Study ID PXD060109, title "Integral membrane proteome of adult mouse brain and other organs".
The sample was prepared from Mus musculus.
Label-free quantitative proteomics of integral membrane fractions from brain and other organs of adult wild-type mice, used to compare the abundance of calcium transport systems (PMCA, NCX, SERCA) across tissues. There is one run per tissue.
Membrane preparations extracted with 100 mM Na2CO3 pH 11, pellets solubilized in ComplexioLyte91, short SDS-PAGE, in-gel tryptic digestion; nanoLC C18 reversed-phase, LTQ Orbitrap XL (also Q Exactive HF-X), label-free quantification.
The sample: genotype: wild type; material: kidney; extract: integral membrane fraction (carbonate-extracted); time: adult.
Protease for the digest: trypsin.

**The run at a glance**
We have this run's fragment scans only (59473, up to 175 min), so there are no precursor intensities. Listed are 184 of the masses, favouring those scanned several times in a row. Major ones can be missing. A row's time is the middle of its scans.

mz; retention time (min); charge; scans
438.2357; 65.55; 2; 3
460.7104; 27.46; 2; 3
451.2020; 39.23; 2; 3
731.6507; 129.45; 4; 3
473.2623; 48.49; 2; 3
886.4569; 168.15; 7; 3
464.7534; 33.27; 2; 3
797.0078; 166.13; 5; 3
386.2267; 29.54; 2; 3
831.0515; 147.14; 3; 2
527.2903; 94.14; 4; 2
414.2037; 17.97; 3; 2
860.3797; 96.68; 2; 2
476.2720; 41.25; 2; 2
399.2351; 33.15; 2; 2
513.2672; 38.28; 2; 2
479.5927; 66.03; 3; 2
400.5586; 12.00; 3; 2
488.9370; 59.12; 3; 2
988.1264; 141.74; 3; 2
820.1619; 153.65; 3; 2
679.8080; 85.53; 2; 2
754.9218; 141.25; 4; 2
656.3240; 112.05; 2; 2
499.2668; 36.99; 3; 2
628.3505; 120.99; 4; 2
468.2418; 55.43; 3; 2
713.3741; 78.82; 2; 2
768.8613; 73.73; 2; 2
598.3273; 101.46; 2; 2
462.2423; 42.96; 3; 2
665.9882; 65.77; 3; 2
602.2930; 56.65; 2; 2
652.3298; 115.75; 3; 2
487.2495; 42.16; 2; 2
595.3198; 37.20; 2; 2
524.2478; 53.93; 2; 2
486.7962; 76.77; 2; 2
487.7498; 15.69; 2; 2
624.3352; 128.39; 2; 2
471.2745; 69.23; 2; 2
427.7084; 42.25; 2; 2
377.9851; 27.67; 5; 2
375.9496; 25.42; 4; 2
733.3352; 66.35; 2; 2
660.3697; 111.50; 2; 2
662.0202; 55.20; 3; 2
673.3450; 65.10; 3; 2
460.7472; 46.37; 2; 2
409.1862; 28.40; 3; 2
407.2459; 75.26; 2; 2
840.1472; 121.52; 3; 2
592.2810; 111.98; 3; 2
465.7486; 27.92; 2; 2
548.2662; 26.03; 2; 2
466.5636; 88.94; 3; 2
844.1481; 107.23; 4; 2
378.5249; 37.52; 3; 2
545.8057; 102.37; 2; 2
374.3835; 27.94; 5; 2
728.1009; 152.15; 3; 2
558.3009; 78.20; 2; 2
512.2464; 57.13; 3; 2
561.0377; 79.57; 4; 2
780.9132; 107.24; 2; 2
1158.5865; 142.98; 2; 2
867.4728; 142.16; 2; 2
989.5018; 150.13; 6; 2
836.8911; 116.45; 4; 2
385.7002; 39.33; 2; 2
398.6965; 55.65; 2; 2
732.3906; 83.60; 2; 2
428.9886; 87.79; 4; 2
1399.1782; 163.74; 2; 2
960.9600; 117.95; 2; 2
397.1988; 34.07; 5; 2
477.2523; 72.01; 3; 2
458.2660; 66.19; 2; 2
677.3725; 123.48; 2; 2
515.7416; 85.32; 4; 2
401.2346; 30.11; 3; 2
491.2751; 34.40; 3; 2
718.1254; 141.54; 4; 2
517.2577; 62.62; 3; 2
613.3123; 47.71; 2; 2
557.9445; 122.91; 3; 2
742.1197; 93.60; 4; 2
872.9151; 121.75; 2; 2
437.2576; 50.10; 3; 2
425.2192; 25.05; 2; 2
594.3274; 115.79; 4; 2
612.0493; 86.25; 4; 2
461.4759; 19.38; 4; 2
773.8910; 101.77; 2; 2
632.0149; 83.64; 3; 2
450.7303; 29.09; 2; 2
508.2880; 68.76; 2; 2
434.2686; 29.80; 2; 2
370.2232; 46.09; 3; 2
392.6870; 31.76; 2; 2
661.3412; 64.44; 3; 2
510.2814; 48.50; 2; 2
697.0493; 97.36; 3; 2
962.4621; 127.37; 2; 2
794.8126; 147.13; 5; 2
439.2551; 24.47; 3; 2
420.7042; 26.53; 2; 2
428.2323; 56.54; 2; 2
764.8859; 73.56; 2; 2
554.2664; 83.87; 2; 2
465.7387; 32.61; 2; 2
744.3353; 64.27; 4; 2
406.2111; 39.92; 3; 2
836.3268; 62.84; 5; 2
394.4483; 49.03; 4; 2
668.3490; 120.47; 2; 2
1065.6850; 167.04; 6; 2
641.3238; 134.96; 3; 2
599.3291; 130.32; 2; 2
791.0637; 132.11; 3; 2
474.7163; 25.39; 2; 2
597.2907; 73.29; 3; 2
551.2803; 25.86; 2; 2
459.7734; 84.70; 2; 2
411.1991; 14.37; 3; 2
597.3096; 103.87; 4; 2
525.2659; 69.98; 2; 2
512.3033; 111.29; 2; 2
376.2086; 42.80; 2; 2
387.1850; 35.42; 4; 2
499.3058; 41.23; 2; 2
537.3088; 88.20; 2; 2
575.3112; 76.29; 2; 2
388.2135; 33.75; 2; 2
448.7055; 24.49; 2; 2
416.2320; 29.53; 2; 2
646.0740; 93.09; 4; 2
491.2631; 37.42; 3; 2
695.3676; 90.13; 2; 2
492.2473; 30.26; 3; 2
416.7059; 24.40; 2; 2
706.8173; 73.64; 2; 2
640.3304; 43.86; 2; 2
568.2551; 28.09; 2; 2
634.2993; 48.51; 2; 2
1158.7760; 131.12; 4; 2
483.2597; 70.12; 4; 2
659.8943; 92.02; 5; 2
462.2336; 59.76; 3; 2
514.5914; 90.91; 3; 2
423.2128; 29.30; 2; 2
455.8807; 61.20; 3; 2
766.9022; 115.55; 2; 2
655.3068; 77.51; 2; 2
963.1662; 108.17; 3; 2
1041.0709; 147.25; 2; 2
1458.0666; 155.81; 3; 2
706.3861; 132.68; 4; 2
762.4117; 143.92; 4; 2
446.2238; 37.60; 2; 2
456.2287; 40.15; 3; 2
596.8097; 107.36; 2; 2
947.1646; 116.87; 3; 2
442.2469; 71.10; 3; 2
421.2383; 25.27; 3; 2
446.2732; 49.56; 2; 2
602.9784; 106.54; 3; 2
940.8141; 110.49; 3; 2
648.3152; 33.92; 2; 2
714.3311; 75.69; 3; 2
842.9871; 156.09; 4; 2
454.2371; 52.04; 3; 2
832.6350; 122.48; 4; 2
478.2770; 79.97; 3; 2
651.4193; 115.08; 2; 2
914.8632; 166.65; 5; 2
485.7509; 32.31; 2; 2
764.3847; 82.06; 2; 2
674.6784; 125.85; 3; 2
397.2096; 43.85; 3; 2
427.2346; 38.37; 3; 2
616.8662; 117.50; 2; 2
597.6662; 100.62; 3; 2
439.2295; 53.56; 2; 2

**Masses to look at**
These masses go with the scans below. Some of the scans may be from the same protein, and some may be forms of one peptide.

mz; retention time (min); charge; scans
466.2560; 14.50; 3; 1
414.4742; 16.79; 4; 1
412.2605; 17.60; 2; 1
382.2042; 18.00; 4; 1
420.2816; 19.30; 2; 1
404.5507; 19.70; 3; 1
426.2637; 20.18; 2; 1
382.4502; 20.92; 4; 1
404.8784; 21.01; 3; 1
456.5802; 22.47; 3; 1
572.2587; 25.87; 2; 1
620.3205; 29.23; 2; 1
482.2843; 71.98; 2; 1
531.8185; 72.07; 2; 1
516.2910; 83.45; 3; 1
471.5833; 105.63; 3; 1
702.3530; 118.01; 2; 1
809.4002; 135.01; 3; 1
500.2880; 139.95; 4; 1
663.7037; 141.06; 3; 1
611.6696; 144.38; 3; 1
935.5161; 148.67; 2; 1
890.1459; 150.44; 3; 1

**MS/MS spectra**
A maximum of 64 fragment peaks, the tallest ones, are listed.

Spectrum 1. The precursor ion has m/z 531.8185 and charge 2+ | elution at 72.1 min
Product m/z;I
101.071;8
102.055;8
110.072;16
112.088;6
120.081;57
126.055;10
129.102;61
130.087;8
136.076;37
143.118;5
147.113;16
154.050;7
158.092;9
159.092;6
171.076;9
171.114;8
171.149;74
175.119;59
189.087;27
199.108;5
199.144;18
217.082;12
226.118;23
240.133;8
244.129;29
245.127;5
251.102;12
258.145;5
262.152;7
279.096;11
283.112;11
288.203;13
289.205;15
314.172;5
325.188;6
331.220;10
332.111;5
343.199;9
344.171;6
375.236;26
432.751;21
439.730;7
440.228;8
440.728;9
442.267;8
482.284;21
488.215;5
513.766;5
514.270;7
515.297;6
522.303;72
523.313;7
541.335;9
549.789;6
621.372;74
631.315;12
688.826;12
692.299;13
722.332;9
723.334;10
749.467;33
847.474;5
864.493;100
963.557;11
Peak identities:
mz,ion
175.119,y1 +R
262.152,y2 +S
375.236,y3 +L
522.303,y4 +F
621.372,y5 +V
749.467,y6 +K
864.493,y7 +D
432.751,y7^2
963.557,y8 +V
482.284,y8^2
199.144,b2 +VV
314.172,b3 +D
442.267,b4 +K
541.335,b5 +V
158.092,y1-NH3
245.127,y2-NH3
847.474,y7-NH3
171.149,a2
244.129,int(DK)
343.199,int(VDK)
112.088,immonium R-NH3
120.081,immonium F
Proposed peptide: VVDKVFLSR
ID confidence: 0.99
Also possible: none close
From: ATP-binding cassette sub-family D member 3 (Abcd3, P55096)

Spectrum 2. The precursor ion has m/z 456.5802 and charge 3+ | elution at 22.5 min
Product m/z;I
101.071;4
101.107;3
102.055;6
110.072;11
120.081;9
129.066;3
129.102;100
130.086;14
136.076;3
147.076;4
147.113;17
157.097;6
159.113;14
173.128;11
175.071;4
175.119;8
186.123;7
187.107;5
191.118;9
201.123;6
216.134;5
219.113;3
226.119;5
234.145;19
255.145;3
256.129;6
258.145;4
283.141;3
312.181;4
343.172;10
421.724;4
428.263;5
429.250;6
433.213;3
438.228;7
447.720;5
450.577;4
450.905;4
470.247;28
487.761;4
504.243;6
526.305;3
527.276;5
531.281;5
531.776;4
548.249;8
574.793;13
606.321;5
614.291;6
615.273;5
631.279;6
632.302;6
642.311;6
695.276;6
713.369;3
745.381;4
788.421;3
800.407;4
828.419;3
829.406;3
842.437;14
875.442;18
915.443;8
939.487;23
Peak identities:
mz,ion
147.113,y1 +K
504.243,y4 +NNE
632.302,y5 +Q
745.381,y6 +L
842.437,y7 +P
421.724,y7^2
939.487,y8 +P
470.247,y8^2
606.321,y11^2 +SGK
157.097,b1 +(+27.99)-K
429.250,b4 +SGK
526.305,b5 +P
312.181,b6^2 +P
130.086,y1-NH3
258.145,y2-H2O
614.291,y5-H2O
615.273,y5-NH3
226.119,b2-H2O
283.141,b3-H2O
255.145,b5-NH3^2
129.102,a1
216.134,a2
450.577,precursor-H2O^3
450.905,precursor-NH3^3
186.123,int(GK)
101.071,immonium Q
101.107,immonium K
102.055,immonium E
Proposed peptide: (+27.99)-KSGKPPLQNNEK
ID confidence: 0.80
Also possible: K(+27.99)SGKPPLQNNEK - 0.10
The fragments leave the site open.
From: ATP-binding cassette sub-family D member 3 (Abcd3, P55096)

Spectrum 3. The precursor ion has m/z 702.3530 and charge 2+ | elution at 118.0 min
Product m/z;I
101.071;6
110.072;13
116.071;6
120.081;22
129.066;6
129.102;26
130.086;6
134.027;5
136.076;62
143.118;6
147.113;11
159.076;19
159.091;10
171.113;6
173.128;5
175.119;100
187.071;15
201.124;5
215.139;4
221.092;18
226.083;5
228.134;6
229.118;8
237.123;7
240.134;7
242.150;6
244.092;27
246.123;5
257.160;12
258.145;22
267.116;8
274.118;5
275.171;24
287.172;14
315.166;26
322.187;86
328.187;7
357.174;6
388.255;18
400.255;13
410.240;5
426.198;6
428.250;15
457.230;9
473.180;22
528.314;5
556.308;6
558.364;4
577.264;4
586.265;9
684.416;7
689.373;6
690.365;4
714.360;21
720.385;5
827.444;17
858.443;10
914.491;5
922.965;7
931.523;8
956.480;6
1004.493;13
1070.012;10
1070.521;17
Peak identities:
mz,ion
175.119,y1 +R
322.187,y2 +F
473.180,y3 +C(+47.98)
586.265,y4 +L
714.360,y5 +K
827.444,y6 +L
956.480,y7 +E
1070.521,y8 +N
221.092,b2 +YG
577.264,b5 +LNE
931.523,b8 +LKL
914.491,b8-NH3
143.118,int(GL-CO)
171.113,int(GL)
226.083,int(NE-H2O)
228.134,int(LN)
244.092,int(NE)
357.174,int(LNE)
120.081,immonium F
136.076,immonium Y
Proposed peptide: YGLNELKLC(+47.98)FR
ID confidence: 0.90
Also possible: none close
From: ATP-binding cassette sub-family D member 3 (Abcd3, P55096)

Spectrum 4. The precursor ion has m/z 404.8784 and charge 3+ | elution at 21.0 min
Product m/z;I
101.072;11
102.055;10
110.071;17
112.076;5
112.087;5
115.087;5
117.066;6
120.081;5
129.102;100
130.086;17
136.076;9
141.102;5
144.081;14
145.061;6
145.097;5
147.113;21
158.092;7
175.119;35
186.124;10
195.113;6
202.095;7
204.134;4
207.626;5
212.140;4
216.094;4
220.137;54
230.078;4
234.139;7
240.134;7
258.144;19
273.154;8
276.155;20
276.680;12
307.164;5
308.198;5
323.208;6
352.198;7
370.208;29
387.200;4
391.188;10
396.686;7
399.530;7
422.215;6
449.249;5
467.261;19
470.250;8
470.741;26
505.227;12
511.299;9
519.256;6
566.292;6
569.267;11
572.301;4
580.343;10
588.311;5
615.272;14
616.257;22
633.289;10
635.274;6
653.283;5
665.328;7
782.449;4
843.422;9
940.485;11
Peak identities:
mz,ion
147.113,y1 +K
276.155,y2 +E
391.188,y3 +N(+0.98)
505.227,y4 +N
633.289,y5 +Q
843.422,y7 +PL
422.215,y7^2
940.485,y8 +P
470.741,y8^2
145.061,b2 +SG
273.154,b3 +K
370.208,b4 +P
467.261,b5 +P
580.343,b6 +L
129.102,y1-H2O
130.086,y1-NH3
258.144,y2-H2O
615.272,y5-H2O
616.257,y5-NH3
352.198,b4-H2O
449.249,b5-H2O
117.066,a2
308.198,int(PPL)
323.208,int(KPP)
665.328,int(PPLQNN(+0.98))
101.072,immonium Q
102.055,immonium E
Proposed peptide: SGKPPLQNN(+0.98)EK
ID confidence: 0.90
Also possible: SGKPPLQN(+0.98)NEK - 0.10
The fragments leave the site open.
From: ATP-binding cassette sub-family D member 3 (Abcd3, P55096)

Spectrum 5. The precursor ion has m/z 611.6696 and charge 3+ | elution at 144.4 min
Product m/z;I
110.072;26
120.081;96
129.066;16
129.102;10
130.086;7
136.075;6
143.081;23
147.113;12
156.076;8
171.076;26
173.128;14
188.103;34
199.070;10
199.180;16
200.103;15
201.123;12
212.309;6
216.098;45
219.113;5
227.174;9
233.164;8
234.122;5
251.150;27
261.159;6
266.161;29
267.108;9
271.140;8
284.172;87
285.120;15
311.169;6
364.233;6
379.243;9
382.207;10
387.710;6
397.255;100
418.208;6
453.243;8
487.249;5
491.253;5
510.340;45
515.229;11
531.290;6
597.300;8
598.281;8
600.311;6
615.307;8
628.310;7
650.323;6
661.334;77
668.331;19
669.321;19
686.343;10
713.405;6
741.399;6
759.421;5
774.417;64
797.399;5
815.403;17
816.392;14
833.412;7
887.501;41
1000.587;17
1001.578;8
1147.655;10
Peak identities:
mz,ion
147.113,y1 +K
284.172,y2 +H
397.255,y3 +L
510.340,y4 +L
661.334,y5 +C(+47.98)
774.417,y6 +L
387.710,y6^2
887.501,y7 +L
1000.587,y8 +L
1147.655,y9 +F
216.098,b2 +NT
487.249,b5 +SLA
615.307,b7 +GA
686.343,b8 +A
833.412,b9 +F
129.102,y1-H2O
130.086,y1-NH3
266.161,y2-H2O
379.243,y3-H2O
199.070,b2-NH3
285.120,b3-H2O
597.300,b7-H2O
598.281,b7-NH3
668.331,b8-H2O
669.321,b8-NH3
815.403,b9-H2O
816.392,b9-NH3
188.103,a2
129.066,int(AG)
143.081,int(AA)
173.128,int(SL-CO)
199.180,int(LL-CO)
200.103,int(AGA)
201.123,int(SL)
219.113,int(AF)
227.174,int(LL)
233.164,int(FL-CO)
251.150,int(LH)
261.159,int(FL)
271.140,int(AGAA)
364.233,int(LLH)
491.253,int(LLLC(+47.98))
515.229,int(C(+47.98)LLH)
110.072,immonium H
120.081,immonium F
Proposed peptide: NTSLAGAAFLLLC(+47.98)LLHK
ID confidence: 0.90
Also possible: none close
From: ATP-binding cassette sub-family D member 3 (Abcd3, P55096)

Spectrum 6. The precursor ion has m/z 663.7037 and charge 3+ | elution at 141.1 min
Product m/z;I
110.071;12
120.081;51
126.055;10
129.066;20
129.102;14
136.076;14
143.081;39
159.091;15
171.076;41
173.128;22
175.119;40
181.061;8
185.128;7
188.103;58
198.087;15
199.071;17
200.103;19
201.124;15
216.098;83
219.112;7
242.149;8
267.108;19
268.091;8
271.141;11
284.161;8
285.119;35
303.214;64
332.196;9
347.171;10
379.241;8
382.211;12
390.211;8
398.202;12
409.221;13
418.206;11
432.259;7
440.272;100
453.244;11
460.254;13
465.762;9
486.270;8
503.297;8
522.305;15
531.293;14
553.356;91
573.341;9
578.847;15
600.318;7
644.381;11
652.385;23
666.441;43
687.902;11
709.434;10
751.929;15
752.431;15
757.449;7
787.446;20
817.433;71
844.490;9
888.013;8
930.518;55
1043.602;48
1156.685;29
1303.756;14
Compared with scan 5, the neutral mass is about 156.10 Da heavier. The peaks in common include scan 5's b2. Moved by the same mass: scan 5's y1 to 303.214 (y2 here), y2 to 440.272 (y3 here), y3 to 553.356 (y4 here), y4 to 666.441 (y5 here), y5 to 817.433 (y6 here).
Peak identities:
mz,ion
175.119,y1 +R
303.214,y2 +K
440.272,y3 +H
553.356,y4 +L
666.441,y5 +L
817.433,y6 +C(+47.98)
409.221,y6^2
930.518,y7 +L
465.762,y7^2
1043.602,y8 +L
522.305,y8^2
1156.685,y9 +L
578.847,y9^2
1303.756,y10 +F
652.385,y10^2
687.902,y11^2 +A
751.929,y13^2 +GA
787.446,y14^2 +A
216.098,b2 +NT
198.087,b2-H2O
199.071,b2-NH3
285.119,b3-H2O
398.202,b4-H2O
188.103,a2
129.066,int(AG)
143.081,int(AA)
173.128,int(SL-CO)
185.128,int(LA)
200.103,int(AGA)
201.124,int(SL)
219.112,int(AF)
242.149,int(LAG)
271.141,int(AGAA)
332.196,int(AFL)
347.171,int(GAAF)
110.071,immonium H
120.081,immonium F
752.431,y13^2 M+1
Proposed peptide: NTSLAGAAFLLLC(+47.98)LLHKR
ID confidence: 0.90
Also possible: none close
From: ATP-binding cassette sub-family D member 3 (Abcd3, P55096)

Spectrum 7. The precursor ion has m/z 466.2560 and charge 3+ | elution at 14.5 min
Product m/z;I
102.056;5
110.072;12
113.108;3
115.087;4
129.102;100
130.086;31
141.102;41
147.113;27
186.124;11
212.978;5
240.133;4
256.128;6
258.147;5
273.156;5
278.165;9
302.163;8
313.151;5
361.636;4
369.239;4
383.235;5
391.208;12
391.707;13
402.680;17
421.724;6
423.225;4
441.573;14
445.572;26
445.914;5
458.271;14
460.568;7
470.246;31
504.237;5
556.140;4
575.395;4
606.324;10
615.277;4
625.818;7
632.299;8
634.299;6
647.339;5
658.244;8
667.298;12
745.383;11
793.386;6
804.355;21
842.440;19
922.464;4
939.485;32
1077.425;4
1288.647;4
Peak identities:
mz,ion
147.113,y1 +K
504.237,y4 +NNE
632.299,y5 +Q
745.383,y6 +L
842.440,y7 +P
421.724,y7^2
939.485,y8 +P
470.246,y8^2
606.324,y11^2 +SGK
186.124,b1 +(+57.02)-K
273.156,b2 +S
458.271,b4 +GK
278.165,b5^2 +P
383.235,b7^2 +PL
625.818,b11^2
129.102,y1-H2O
130.086,y1-NH3
258.147,y2-H2O
615.277,y5-NH3
922.464,y8-NH3
256.128,b2-NH3
313.151,b3-NH3
102.056,immonium E
Proposed peptide: (+57.02)-KSGKPPLQNNEK
ID confidence: 0.70
Also possible: K(+57.02)SGKPPLQNNEK - 0.20
The fragments leave the site open.
From: ATP-binding cassette sub-family D member 3 (Abcd3, P55096)

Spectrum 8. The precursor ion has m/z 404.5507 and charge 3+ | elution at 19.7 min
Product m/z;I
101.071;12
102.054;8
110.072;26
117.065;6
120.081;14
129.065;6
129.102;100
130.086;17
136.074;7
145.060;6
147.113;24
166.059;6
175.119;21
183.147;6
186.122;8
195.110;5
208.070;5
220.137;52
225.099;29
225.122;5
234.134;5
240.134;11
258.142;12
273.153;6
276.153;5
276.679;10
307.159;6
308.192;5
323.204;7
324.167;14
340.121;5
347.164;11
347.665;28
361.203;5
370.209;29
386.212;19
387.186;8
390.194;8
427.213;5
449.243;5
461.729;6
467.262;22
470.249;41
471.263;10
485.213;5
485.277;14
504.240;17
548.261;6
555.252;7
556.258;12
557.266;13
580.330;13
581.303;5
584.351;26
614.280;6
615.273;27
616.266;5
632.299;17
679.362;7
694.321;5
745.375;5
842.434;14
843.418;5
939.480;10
Against scan 4, this peptide measures about 0.98 Da lighter. Recurring here: scan 4's b2, b3, b4, b5, y1 and y2. Moved by the same mass, divided by the ion's charge: that scan's y4 to 504.240, y5 to 632.299, y7 to 842.434, y8^2 to 470.249.
Peak identities:
mz,ion
147.113,y1 +K
276.153,y2 +E
390.194,y3 +N
504.240,y4 +N
632.299,y5 +Q
745.375,y6 +L
842.434,y7 +P
939.480,y8 +P
470.249,y8^2
145.060,b2 +SG
273.153,b3 +K
370.209,b4 +P
467.262,b5 +P
234.134,b5^2
129.102,y1-H2O
130.086,y1-NH3
258.142,y2-H2O
614.280,y5-H2O
615.273,y5-NH3
461.729,y8-NH3^2
449.243,b5-H2O
117.065,a2
101.071,immonium Q
102.054,immonium E
Proposed peptide: SGKPPLQNNEK
ID confidence: 0.99
Also possible: none close
From: ATP-binding cassette sub-family D member 3 (Abcd3, P55096)

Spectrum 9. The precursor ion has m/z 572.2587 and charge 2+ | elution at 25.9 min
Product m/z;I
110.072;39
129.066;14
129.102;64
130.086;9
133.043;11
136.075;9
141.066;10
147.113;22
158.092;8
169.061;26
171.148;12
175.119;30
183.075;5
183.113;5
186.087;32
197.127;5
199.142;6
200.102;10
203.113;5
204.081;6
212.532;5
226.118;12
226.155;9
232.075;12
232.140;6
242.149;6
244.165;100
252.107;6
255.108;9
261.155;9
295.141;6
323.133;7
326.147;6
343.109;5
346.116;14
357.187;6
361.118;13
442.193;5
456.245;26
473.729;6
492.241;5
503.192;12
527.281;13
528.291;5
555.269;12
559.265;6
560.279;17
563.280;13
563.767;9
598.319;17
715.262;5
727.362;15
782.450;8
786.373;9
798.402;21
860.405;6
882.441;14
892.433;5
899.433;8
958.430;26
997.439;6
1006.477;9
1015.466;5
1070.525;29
Peak identities:
mz,ion
147.113,y1 +K
244.165,y2 +P
456.245,y4 +PD
527.281,y5 +A
598.319,y6 +A
727.362,y7 +E
798.402,y8 +A
958.430,y9 +C(+57.02)
186.087,b2 +GQ
346.116,b3 +C(+57.02)
129.102,y1-H2O
130.086,y1-NH3
226.155,y2-H2O
169.061,b2-NH3
158.092,a2
343.109,int(C(+57.02)AE-H2O)
361.118,int(C(+57.02)AE)
133.043,immonium C(cam)
Proposed peptide: GQC(+57.02)AEAAPDPK
ID confidence: 0.99
Also possible: none close
From: Integrin beta-8 (Itgb8, Q0VBD0)

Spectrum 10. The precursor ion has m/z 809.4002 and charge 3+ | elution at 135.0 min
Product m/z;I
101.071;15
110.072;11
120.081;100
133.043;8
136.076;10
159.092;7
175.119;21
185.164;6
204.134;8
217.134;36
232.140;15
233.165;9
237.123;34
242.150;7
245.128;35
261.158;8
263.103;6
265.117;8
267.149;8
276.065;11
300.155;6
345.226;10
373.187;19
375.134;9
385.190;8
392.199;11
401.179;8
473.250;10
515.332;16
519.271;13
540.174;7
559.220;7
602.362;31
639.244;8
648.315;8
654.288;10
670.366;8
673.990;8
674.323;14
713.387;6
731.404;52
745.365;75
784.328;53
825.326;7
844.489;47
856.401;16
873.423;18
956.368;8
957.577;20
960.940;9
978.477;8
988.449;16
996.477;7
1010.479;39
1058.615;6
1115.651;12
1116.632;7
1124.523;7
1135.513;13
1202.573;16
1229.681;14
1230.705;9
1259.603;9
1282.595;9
Peak identities:
mz,ion
175.119,y1 +R
232.140,y2 +G
345.226,y3 +I
515.332,y5 +GI
602.362,y6 +S
731.404,y7 +E
844.489,y8 +I
957.577,y9 +L
1058.615,y10 +T
1115.651,y11 +G
1229.681,y12 +N
265.117,b2 +TY
540.174,b4 +C(+57.02)D
639.244,b5 +V
825.326,b6 +W
956.368,b7 +M
713.387,y7-H2O
670.366,y13-H2O^2
237.123,a2
373.187,int(MIQ)
375.134,int(C(+57.02)DV)
401.179,int(DVW)
101.071,immonium Q
133.043,immonium C(cam)
136.076,immonium Y
159.092,immonium W
Proposed peptide: TYC(+57.02)DVWMIQNGTLIESGIIGR
ID confidence: 0.99
Also possible: none close
From: ATP-binding cassette sub-family D member 3 (Abcd3, P55096)
Likely also present: LFVTHGGMNSVM(+15.99)EAVHHGVPMVGIPFFFDQPENMVR/5 at m/z 809.39, with b2 261.158, y4 519.271, y5 648.315, y6 745.365, y7 873.423, y8 988.449, y9 1135.513, y10 1282.595

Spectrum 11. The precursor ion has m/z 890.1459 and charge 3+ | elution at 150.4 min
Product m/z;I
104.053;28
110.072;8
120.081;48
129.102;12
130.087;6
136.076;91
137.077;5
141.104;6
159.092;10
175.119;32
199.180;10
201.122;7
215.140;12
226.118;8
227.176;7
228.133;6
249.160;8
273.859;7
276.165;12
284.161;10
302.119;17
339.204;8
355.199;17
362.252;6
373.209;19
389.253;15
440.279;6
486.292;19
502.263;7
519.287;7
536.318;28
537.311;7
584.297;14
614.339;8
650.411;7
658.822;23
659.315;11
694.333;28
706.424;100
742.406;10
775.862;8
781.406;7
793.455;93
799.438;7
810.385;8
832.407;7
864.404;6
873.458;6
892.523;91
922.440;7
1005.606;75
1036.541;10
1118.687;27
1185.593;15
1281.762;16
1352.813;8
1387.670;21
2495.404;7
Peak identities:
mz,ion
175.119,y1 +R
276.165,y2 +T
389.253,y3 +L
536.318,y4 +F
706.424,y6 +GL
793.455,y7 +S
892.523,y8 +V
1005.606,y9 +L
1118.687,y10 +L
1281.762,y11 +Y
1352.813,y12 +A
215.140,b2 +LT
373.209,b4 +SA
486.292,b5 +I
614.339,b7 +GA
742.406,b8 +Q
799.438,b9 +G
1185.593,b13
1387.670,b15 +MA
519.287,y4-NH3
284.161,b3-H2O
355.199,b4-H2O
781.406,b9-H2O
1036.541,b12-H2O
199.180,int(LL-CO)
226.118,int(GPA)
227.176,int(LL)
104.053,immonium M
120.081,immonium F
136.076,immonium Y
137.077,immonium Y M+1
Proposed peptide: LTSAIGAQGPASMMAYLLVSGLFLTR
ID confidence: 0.99
Also possible: none close
From: ATP-binding cassette sub-family D member 3 (Abcd3, P55096)

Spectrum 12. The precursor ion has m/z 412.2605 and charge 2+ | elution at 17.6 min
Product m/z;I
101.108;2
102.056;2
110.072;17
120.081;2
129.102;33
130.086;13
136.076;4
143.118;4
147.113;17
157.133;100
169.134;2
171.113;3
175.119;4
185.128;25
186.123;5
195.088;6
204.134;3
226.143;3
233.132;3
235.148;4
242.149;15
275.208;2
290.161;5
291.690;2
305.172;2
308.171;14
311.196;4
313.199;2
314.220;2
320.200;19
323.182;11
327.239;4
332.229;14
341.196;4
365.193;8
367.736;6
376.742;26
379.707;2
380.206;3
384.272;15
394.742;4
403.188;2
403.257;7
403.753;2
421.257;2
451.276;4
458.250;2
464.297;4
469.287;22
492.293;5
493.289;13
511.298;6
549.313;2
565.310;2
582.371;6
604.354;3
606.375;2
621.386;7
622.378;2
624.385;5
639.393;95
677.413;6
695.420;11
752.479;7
Peak identities:
mz,ion
147.113,y1 +K
275.208,y2 +K
332.229,y3 +G
469.287,y4 +H
235.148,y4^2
582.371,y5 +L
291.690,y5^2
639.393,y6 +G
320.200,y6^2
752.479,y7 +L
376.742,y7^2
185.128,b2 +AL
242.149,b3 +G
492.293,b5 +LH
549.313,b6 +G
677.413,b7 +K
129.102,y1-H2O
130.086,y1-NH3
314.220,y3-H2O
451.276,y4-H2O
157.133,a2
464.297,a5
403.257,precursor-H2O^2
143.118,int(LG-CO)
171.113,int(LG)
186.123,int(GK)
195.088,int(HG)
308.171,int(GLH)
323.182,int(HGK)
365.193,int(GLHG)
421.257,int(LGLH)
101.108,immonium K
110.072,immonium H
Proposed peptide: ALGLHGKK
ID confidence: 0.99
Also possible: none close
From: ATP-binding cassette sub-family D member 3 (Abcd3, P55096)

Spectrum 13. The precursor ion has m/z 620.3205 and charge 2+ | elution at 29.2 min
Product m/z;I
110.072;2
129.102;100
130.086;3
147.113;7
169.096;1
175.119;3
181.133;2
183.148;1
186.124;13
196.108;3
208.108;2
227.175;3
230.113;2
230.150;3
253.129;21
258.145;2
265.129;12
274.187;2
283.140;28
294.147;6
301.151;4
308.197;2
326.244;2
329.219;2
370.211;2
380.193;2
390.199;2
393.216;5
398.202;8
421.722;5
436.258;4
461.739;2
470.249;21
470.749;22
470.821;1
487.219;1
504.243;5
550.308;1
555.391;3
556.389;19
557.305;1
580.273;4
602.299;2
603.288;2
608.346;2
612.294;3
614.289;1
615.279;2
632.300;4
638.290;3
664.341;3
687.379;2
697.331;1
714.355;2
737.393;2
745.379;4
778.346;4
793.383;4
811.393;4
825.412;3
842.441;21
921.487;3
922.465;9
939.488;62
Compared with scan 8, this peptide measures about 28.00 Da heavier. The peaks in common include that scan's y1, y3, y4, y5, y6, y7, y8 and y8^2. Moved by the same mass: that scan's b3 to 301.151, b4 to 398.202.
Peak identities:
mz,ion
147.113,y1 +K
390.199,y3 +NE
504.243,y4 +N
632.300,y5 +Q
745.379,y6 +L
842.441,y7 +P
421.722,y7^2
939.488,y8 +P
470.249,y8^2
301.151,b3 +(+27.99)-SGK
398.202,b4 +P
608.346,b6 +PL
129.102,y1-H2O
130.086,y1-NH3
258.145,y2-H2O
487.219,y4-NH3
614.289,y5-H2O
615.279,y5-NH3
825.412,y7-NH3
921.487,y8-H2O
922.465,y8-NH3
461.739,y8-NH3^2
283.140,b3-H2O
380.193,b4-H2O
370.211,a4
186.124,int(GK)
308.197,int(PPL)
436.258,int(PPLQ)
664.341,int(PPLQNN)
470.749,y8^2 M+1
Proposed peptide: (+27.99)-SGKPPLQNNEK
ID confidence: 0.80
Also possible: SGK(+27.99)PPLQNNEK - 0.10
The fragments leave the site open.
From: ATP-binding cassette sub-family D member 3 (Abcd3, P55096)

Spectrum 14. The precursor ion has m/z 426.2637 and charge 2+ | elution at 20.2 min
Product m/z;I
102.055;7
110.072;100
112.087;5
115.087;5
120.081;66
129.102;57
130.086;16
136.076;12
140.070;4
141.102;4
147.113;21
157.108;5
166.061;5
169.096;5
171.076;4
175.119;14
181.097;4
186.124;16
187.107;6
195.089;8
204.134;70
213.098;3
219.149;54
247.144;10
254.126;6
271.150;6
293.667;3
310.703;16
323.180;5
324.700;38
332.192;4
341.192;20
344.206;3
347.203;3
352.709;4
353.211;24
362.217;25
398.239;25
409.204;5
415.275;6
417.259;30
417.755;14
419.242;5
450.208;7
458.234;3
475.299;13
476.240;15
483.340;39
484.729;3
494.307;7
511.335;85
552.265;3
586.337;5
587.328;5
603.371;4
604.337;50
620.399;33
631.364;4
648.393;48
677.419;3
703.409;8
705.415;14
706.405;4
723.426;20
Peak identities:
mz,ion
147.113,y1 +K
204.134,y2 +G
341.192,y3 +H
511.335,b5
648.393,b6 +H
324.700,b6^2
705.415,b7 +G
353.211,b7^2
129.102,y1-H2O
130.086,y1-NH3
186.124,y2-H2O
187.107,y2-NH3
323.180,y3-H2O
494.307,b5-NH3
631.364,b6-NH3
344.206,b7-H2O^2
483.340,a5
620.399,a6
677.419,a7
417.259,precursor-H2O^2
417.755,precursor-NH3^2
195.089,int(HG)
110.072,immonium H
112.087,immonium R-NH3
Proposed peptide: RALGLHGK
ID confidence: 0.85
Also possible: none close
From: ATP-binding cassette sub-family D member 3 (Abcd3, P55096)

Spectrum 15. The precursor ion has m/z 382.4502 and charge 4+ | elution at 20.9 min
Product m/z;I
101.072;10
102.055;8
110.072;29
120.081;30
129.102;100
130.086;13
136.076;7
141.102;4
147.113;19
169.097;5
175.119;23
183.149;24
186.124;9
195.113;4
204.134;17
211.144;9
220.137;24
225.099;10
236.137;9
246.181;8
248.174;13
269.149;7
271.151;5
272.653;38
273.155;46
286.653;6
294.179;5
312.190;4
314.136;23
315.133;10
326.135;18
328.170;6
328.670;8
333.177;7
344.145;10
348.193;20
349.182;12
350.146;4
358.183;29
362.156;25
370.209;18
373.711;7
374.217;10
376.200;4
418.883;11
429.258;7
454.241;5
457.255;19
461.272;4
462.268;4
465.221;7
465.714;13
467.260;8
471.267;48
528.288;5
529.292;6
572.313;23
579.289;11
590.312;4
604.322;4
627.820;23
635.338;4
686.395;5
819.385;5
Against scan 4, this peptide measures about 314.16 Da heavier. Shared peaks include scan 4's b3, b4, b5 and y1. Shifted by that mass, divided by the ion's charge: scan 4's y2 to 590.312 (y5 here), y4 to 819.385 (y7 here), y7^2 to 579.289 (y10^2 here), y8^2 to 627.820 (y11^2 here).
Peak identities:
mz,ion
147.113,y1 +K
204.134,y2 +G
333.177,y3 +E
461.272,y4 +K
590.312,y5 +E
819.385,y7 +N(+0.98)N
579.289,y10^2 +PLQ
627.820,y11^2 +P
418.883,y11^3
273.155,b3 +SGK
370.209,b4 +P
467.260,b5 +P
129.102,y1-H2O
130.086,y1-NH3
186.124,y2-H2O
286.653,y5-H2O^2
465.221,y8-H2O^2
465.714,y8-NH3^2
101.072,immonium Q
102.055,immonium E
Proposed peptide: SGKPPLQN(+0.98)NEKEGK
ID confidence: 0.55
Also possible: SGKPPLQNN(+0.98)EKEGK - 0.40
The fragments leave the site open.
From: ATP-binding cassette sub-family D member 3 (Abcd3, P55096)

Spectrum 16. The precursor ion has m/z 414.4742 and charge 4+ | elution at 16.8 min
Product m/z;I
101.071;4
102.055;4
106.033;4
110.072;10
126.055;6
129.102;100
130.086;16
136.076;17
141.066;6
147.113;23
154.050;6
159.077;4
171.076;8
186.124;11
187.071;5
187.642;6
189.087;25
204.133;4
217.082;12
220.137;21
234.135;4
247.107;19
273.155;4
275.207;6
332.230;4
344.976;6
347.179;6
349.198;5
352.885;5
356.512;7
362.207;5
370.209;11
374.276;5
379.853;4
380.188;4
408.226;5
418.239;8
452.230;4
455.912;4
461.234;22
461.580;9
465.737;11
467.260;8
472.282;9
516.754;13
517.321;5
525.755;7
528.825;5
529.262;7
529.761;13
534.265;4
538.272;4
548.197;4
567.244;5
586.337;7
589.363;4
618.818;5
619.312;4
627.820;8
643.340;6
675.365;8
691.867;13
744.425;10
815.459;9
Peak identities:
mz,ion
147.113,y1 +K
275.207,y2 +K
332.230,y3 +G
589.363,y5 +KE
538.272,y9^2
643.340,y11^2 +PL
691.867,y12^2 +P
461.580,y12^3
273.155,b3 +SGK
370.209,b4 +P
467.260,b5 +P
234.135,b5^2
129.102,y1-H2O
130.086,y1-NH3
529.262,y9-H2O^2
529.761,y9-NH3^2
101.071,immonium Q
102.055,immonium E
Proposed peptide: SGKPPLQN(+0.98)NEKEGKK
ID confidence: 0.40
Also possible: SGKPPLQNN(+0.98)EKEGKK - 0.40; SGKPPLQ(+0.98)NNEKEGKK - 0.20
The fragments leave the site open.
From: ATP-binding cassette sub-family D member 3 (Abcd3, P55096)

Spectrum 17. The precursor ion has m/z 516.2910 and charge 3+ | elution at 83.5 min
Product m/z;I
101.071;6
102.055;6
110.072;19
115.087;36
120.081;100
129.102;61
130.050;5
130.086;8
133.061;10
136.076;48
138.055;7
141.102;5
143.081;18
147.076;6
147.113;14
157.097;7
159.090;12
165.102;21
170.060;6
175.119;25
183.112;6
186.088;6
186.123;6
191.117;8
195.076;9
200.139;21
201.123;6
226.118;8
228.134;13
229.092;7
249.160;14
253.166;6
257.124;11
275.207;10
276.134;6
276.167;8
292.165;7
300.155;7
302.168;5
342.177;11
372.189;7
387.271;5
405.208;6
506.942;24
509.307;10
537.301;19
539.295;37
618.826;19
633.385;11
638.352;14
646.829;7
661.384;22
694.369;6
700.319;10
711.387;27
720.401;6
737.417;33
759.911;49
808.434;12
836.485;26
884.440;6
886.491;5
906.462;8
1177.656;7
Peak identities:
mz,ion
147.113,y1 +K
275.207,y2 +K
509.307,y4 +AY
638.352,y5 +E
737.417,y6 +V
836.485,y7 +V
1177.656,y10 +NNL
143.081,b2 +AA
257.124,b3 +N
129.102,y1-H2O
130.086,y1-NH3
115.087,a2
300.155,int(VEA)
342.177,int(NLN)
102.055,immonium E
136.076,immonium Y
Proposed peptide: AANLNNLVVEAYKK
ID confidence: 0.99
Also possible: none close
From: Integrin beta-8 (Itgb8, Q0VBD0)

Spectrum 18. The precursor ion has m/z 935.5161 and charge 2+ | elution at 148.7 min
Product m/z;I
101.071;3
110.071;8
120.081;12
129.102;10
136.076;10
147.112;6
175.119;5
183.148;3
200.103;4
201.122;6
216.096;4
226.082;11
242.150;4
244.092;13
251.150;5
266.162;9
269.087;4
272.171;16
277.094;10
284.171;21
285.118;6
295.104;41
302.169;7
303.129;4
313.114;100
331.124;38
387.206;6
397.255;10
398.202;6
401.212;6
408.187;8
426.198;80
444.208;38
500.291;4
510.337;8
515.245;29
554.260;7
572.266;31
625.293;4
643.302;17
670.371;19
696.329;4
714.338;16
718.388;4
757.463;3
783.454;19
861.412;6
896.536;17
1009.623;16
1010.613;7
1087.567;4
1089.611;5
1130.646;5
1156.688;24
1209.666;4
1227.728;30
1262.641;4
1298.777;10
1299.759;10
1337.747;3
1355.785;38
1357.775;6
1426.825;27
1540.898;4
Relative to scan 5, this peptide measures about 37.03 Da heavier. Shared peaks include scan 5's y1, y2, y3 and y4.
Peak identities:
mz,ion
147.112,y1 +K
284.171,y2 +H
397.255,y3 +L
510.337,y4 +L
670.371,y5 +C(+57.02)
783.454,y6 +L
896.536,y7 +L
1009.623,y8 +L
1156.688,y9 +F
1227.728,y10 +A
1355.785,y12 +GA
1426.825,y13 +A
244.092,b2 +(+27.99)-NT
331.124,b3 +S
444.208,b4 +L
515.245,b5 +A
572.266,b6 +G
643.302,b7 +A
714.338,b8 +A
861.412,b9 +F
1087.567,b11 +LL
129.102,y1-H2O
266.162,y2-H2O
226.082,b2-H2O
313.114,b3-H2O
426.198,b4-H2O
554.260,b6-H2O
625.293,b7-H2O
696.329,b8-H2O
216.096,a2
303.129,a3
200.103,int(AGA)
201.122,int(SL)
242.150,int(LAG)
251.150,int(LH)
302.169,int(TSL)
387.206,int(LLC(+57.02))
500.291,int(LLLC(+57.02))
110.071,immonium H
120.081,immonium F
Proposed peptide: (+27.99)-NTSLAGAAFLLLC(+57.02)LLHK
ID confidence: 0.90
Also possible: none close
From: ATP-binding cassette sub-family D member 3 (Abcd3, P55096)

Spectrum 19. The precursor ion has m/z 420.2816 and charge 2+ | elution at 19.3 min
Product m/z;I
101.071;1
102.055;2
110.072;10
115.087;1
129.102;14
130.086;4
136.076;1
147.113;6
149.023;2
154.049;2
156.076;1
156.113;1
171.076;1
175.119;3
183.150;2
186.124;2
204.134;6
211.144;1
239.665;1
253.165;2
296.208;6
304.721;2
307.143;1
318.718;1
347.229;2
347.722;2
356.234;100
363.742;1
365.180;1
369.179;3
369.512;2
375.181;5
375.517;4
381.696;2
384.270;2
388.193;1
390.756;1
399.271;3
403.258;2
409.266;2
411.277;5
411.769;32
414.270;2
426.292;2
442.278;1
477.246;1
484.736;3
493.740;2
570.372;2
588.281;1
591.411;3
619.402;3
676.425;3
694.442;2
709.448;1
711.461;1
Peak identities:
mz,ion
147.113,y1 +K
204.134,y2 +G
414.270,y4 +PI
570.372,y5 +R
363.742,y6^2 +R
426.292,b3 +LRR
318.718,b5^2 +PI
347.229,b6^2 +G
129.102,y1-H2O
130.086,y1-NH3
186.124,y2-H2O
709.448,y6-NH3
253.165,b2-NH3
409.266,b3-NH3
619.402,b5-NH3
676.425,b6-NH3
411.277,precursor-H2O^2
411.769,precursor-NH3^2
Proposed peptide: LRRPIGK
ID confidence: 0.98
Also possible: none close
From: ATP-binding cassette sub-family D member 3 (Abcd3, P55096)

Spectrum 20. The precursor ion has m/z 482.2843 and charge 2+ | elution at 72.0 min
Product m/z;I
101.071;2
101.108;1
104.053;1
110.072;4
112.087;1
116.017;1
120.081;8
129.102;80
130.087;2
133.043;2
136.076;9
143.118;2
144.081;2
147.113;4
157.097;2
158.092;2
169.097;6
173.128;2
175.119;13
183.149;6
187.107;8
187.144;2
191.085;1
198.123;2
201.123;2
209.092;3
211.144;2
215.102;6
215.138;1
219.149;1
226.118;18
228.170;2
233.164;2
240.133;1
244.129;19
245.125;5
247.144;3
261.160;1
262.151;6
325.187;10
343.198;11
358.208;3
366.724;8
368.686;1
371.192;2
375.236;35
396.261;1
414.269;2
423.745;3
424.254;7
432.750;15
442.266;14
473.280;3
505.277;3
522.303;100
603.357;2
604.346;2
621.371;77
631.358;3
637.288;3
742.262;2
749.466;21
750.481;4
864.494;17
Against scan 1, this peptide measures about 99.07 Da lighter. Shared peaks include that scan's y1, y2, y3, y4, y5, y6, y7 and y7^2. Moved by the same mass: that scan's b3 to 215.102 (b2 here), b4 to 343.198 (b3 here), b5 to 442.266 (b4 here).
Peak identities:
mz,ion
175.119,y1 +R
262.151,y2 +S
375.236,y3 +L
522.303,y4 +F
621.371,y5 +V
749.466,y6 +K
864.494,y7 +D
432.750,y7^2
215.102,b2 +VD
343.198,b3 +K
442.266,b4 +V
158.092,y1-NH3
245.125,y2-NH3
358.208,y3-NH3
505.277,y4-NH3
603.357,y5-H2O
604.346,y5-NH3
366.724,y6-NH3^2
423.745,y7-H2O^2
325.187,b3-H2O
424.254,b4-H2O
187.107,a2
414.269,a4
473.280,precursor-H2O^2
173.128,int(LS-CO)
201.123,int(LS)
219.149,int(VF-CO)
228.170,int(KV)
233.164,int(FL-CO)
244.129,int(DK)
247.144,int(VF)
261.160,int(FL)
101.108,immonium K
112.087,immonium R-NH3
120.081,immonium F
Proposed peptide: VDKVFLSR
ID confidence: 0.99
Also possible: none close
From: ATP-binding cassette sub-family D member 3 (Abcd3, P55096)

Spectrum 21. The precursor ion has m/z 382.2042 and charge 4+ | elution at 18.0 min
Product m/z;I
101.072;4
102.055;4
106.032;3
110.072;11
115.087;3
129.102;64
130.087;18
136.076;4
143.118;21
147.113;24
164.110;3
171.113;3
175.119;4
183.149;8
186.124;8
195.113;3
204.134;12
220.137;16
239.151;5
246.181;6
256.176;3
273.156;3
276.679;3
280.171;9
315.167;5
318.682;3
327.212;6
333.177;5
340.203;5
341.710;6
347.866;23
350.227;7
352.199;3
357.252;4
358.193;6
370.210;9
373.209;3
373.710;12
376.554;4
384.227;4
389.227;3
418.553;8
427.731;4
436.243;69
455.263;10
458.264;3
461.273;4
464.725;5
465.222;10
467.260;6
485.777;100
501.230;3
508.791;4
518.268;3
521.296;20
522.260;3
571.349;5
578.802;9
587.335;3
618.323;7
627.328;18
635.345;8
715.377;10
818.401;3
Compared with scan 8, this peptide measures about 314.16 Da heavier. The peaks in common include scan 8's b3, b4, b5 and y1. Moved by the same mass, divided by the ion's charge: scan 8's y4 to 818.401 (y7 here), y8^2 to 627.328 (y11^2 here).
Peak identities:
mz,ion
147.113,y1 +K
204.134,y2 +G
333.177,y3 +E
461.273,y4 +K
818.401,y7 +NNE
578.802,y10^2 +PLQ
627.328,y11^2 +P
418.553,y11^3
273.156,b3 +SGK
370.210,b4 +P
467.260,b5 +P
129.102,y1-H2O
130.087,y1-NH3
186.124,y2-H2O
315.167,y3-H2O
464.725,y8-H2O^2
465.222,y8-NH3^2
618.323,y11-H2O^2
352.199,b4-H2O
501.230,int(NEKE)
101.072,immonium Q
102.055,immonium E
Proposed peptide: SGKPPLQNNEKEGK
ID confidence: 0.99
Also possible: none close
From: ATP-binding cassette sub-family D member 3 (Abcd3, P55096)

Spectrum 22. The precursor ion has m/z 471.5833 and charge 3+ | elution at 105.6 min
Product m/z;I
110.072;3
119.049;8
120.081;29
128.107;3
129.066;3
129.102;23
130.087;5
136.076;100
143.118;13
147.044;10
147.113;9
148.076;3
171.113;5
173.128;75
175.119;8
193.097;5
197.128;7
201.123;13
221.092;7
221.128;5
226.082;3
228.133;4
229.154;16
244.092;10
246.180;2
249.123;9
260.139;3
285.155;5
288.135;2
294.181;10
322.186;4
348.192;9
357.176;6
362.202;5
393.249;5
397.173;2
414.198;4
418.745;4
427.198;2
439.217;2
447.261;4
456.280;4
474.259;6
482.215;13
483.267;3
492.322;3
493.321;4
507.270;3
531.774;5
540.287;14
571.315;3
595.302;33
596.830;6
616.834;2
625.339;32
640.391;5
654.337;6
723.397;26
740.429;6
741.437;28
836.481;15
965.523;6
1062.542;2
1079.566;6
Compared with scan 3, this peptide measures about 9.04 Da heavier. Recurring here: scan 3's b2, y1 and y2. Shifted by that mass: that scan's y3 to 482.215, y4 to 595.302, y5 to 723.397, y6 to 836.481, y7 to 965.523.
Peak identities:
mz,ion
175.119,y1 +R
322.186,y2 +F
482.215,y3 +C(+57.02)
595.302,y4 +L
723.397,y5 +K
362.202,y5^2
836.481,y6 +L
418.745,y6^2
965.523,y7 +E
483.267,y7^2
1079.566,y8 +N
540.287,y8^2
596.830,y9^2 +L
625.339,y10^2 +G
221.092,b2 +YG
474.259,y7-H2O^2
1062.542,y8-NH3
531.774,y8-NH3^2
193.097,a2
143.118,int(GL-CO)
171.113,int(GL)
226.082,int(NE-H2O)
228.133,int(LN)
244.092,int(NE)
285.155,int(GLN)
357.176,int(LNE)
414.198,int(GLNE)
120.081,immonium F
136.076,immonium Y
Proposed peptide: YGLNELKLC(+57.02)FR
ID confidence: 0.99
Also possible: none close
From: ATP-binding cassette sub-family D member 3 (Abcd3, P55096)

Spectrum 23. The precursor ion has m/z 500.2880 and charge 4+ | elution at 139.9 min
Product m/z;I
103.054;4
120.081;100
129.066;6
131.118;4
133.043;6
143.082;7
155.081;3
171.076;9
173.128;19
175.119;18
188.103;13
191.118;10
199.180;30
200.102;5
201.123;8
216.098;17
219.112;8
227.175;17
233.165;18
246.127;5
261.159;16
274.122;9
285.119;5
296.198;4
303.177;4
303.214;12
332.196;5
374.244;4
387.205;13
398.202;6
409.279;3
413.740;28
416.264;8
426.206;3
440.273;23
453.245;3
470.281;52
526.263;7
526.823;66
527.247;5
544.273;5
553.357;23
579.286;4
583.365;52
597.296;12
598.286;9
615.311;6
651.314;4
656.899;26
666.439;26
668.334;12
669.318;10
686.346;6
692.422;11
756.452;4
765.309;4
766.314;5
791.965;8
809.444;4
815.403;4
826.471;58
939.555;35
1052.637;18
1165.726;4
Relative to scan 6, this peptide measures about 9.03 Da heavier. The peaks in common include scan 6's b2, y1, y2, y3, y4 and y5. Moved by the same mass, divided by the ion's charge: scan 6's y6 to 826.471, y6^2 to 413.740, y7 to 939.555, y7^2 to 470.281, y8 to 1052.637.
Peak identities:
mz,ion
175.119,y1 +R
303.214,y2 +K
440.273,y3 +H
553.357,y4 +L
666.439,y5 +L
826.471,y6 +C(+57.02)
413.740,y6^2
939.555,y7 +L
470.281,y7^2
1052.637,y8 +L
526.823,y8^2
1165.726,y9 +L
583.365,y9^2
656.899,y10^2 +F
692.422,y11^2 +A
756.452,y13^2 +GA
791.965,y14^2 +A
216.098,b2 +NT
544.273,b6
615.311,b7 +A
686.346,b8 +A
809.444,y6-NH3
285.119,b3-H2O
398.202,b4-H2O
526.263,b6-H2O
527.247,b6-NH3
597.296,b7-H2O
598.286,b7-NH3
668.334,b8-H2O
669.318,b8-NH3
815.403,b9-H2O
188.103,a2
129.066,int(AG)
143.082,int(AA)
173.128,int(SL-CO)
191.118,int(AF-CO)
199.180,int(LL-CO)
200.102,int(AGA)
201.123,int(SL)
219.112,int(AF)
227.175,int(LL)
233.165,int(FL-CO)
246.127,int(LC(+57.02)-CO)
261.159,int(FL)
274.122,int(LC(+57.02))
332.196,int(AFL)
374.244,int(FLL)
387.205,int(LLC(+57.02))
120.081,immonium F
133.043,immonium C(cam)
Proposed peptide: NTSLAGAAFLLLC(+57.02)LLHKR
ID confidence: 0.99
Also possible: none close
From: ATP-binding cassette sub-family D member 3 (Abcd3, P55096)

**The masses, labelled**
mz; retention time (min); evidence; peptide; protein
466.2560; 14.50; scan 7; (+57.02)-KSGKPPLQNNEK (site uncertain); Abcd3
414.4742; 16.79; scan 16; SGKPPLQN(+0.98)NEKEGKK (site uncertain); Abcd3
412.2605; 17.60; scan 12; ALGLHGKK; Abcd3
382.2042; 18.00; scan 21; SGKPPLQNNEKEGK; Abcd3
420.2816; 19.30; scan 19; LRRPIGK; Abcd3
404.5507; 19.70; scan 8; SGKPPLQNNEK; Abcd3
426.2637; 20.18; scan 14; RALGLHGK; Abcd3
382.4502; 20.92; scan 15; SGKPPLQN(+0.98)NEKEGK (site uncertain); Abcd3
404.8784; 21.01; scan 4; SGKPPLQNN(+0.98)EK (site uncertain); Abcd3
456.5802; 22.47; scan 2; (+27.99)-KSGKPPLQNNEK (site uncertain); Abcd3
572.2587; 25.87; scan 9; GQC(+57.02)AEAAPDPK; Itgb8
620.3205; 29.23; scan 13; (+27.99)-SGKPPLQNNEK (site uncertain); Abcd3
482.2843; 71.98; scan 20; VDKVFLSR; Abcd3
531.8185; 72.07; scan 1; VVDKVFLSR; Abcd3
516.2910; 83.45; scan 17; AANLNNLVVEAYKK; Itgb8
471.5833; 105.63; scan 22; YGLNELKLC(+57.02)FR; Abcd3
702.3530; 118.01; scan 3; YGLNELKLC(+47.98)FR; Abcd3
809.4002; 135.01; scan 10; TYC(+57.02)DVWMIQNGTLIESGIIGR; Abcd3
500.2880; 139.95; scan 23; NTSLAGAAFLLLC(+57.02)LLHKR; Abcd3
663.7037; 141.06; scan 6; NTSLAGAAFLLLC(+47.98)LLHKR; Abcd3
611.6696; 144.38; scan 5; NTSLAGAAFLLLC(+47.98)LLHK; Abcd3
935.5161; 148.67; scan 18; (+27.99)-NTSLAGAAFLLLC(+57.02)LLHK; Abcd3
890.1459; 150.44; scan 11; LTSAIGAQGPASMMAYLLVSGLFLTR; Abcd3

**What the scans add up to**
- Scans 1, 2, 3, 4, 5, 6, 7, 8, 10, 11, 12, 13, 14, 15, 16, 18, 19, 20, 21, 22 and 23: 14 peptides of ATP-binding cassette sub-family D member 3 (Abcd3, P55096). These scans cover residues 12-29, 31-54, 58-66, 97-117, 145-155 and 221-253 of its 659 residues.
- Scans 9 and 17: 2 peptides of Integrin beta-8 (Itgb8, Q0VBD0). These scans cover residues 370-383 and 479-489 of its 767 residues.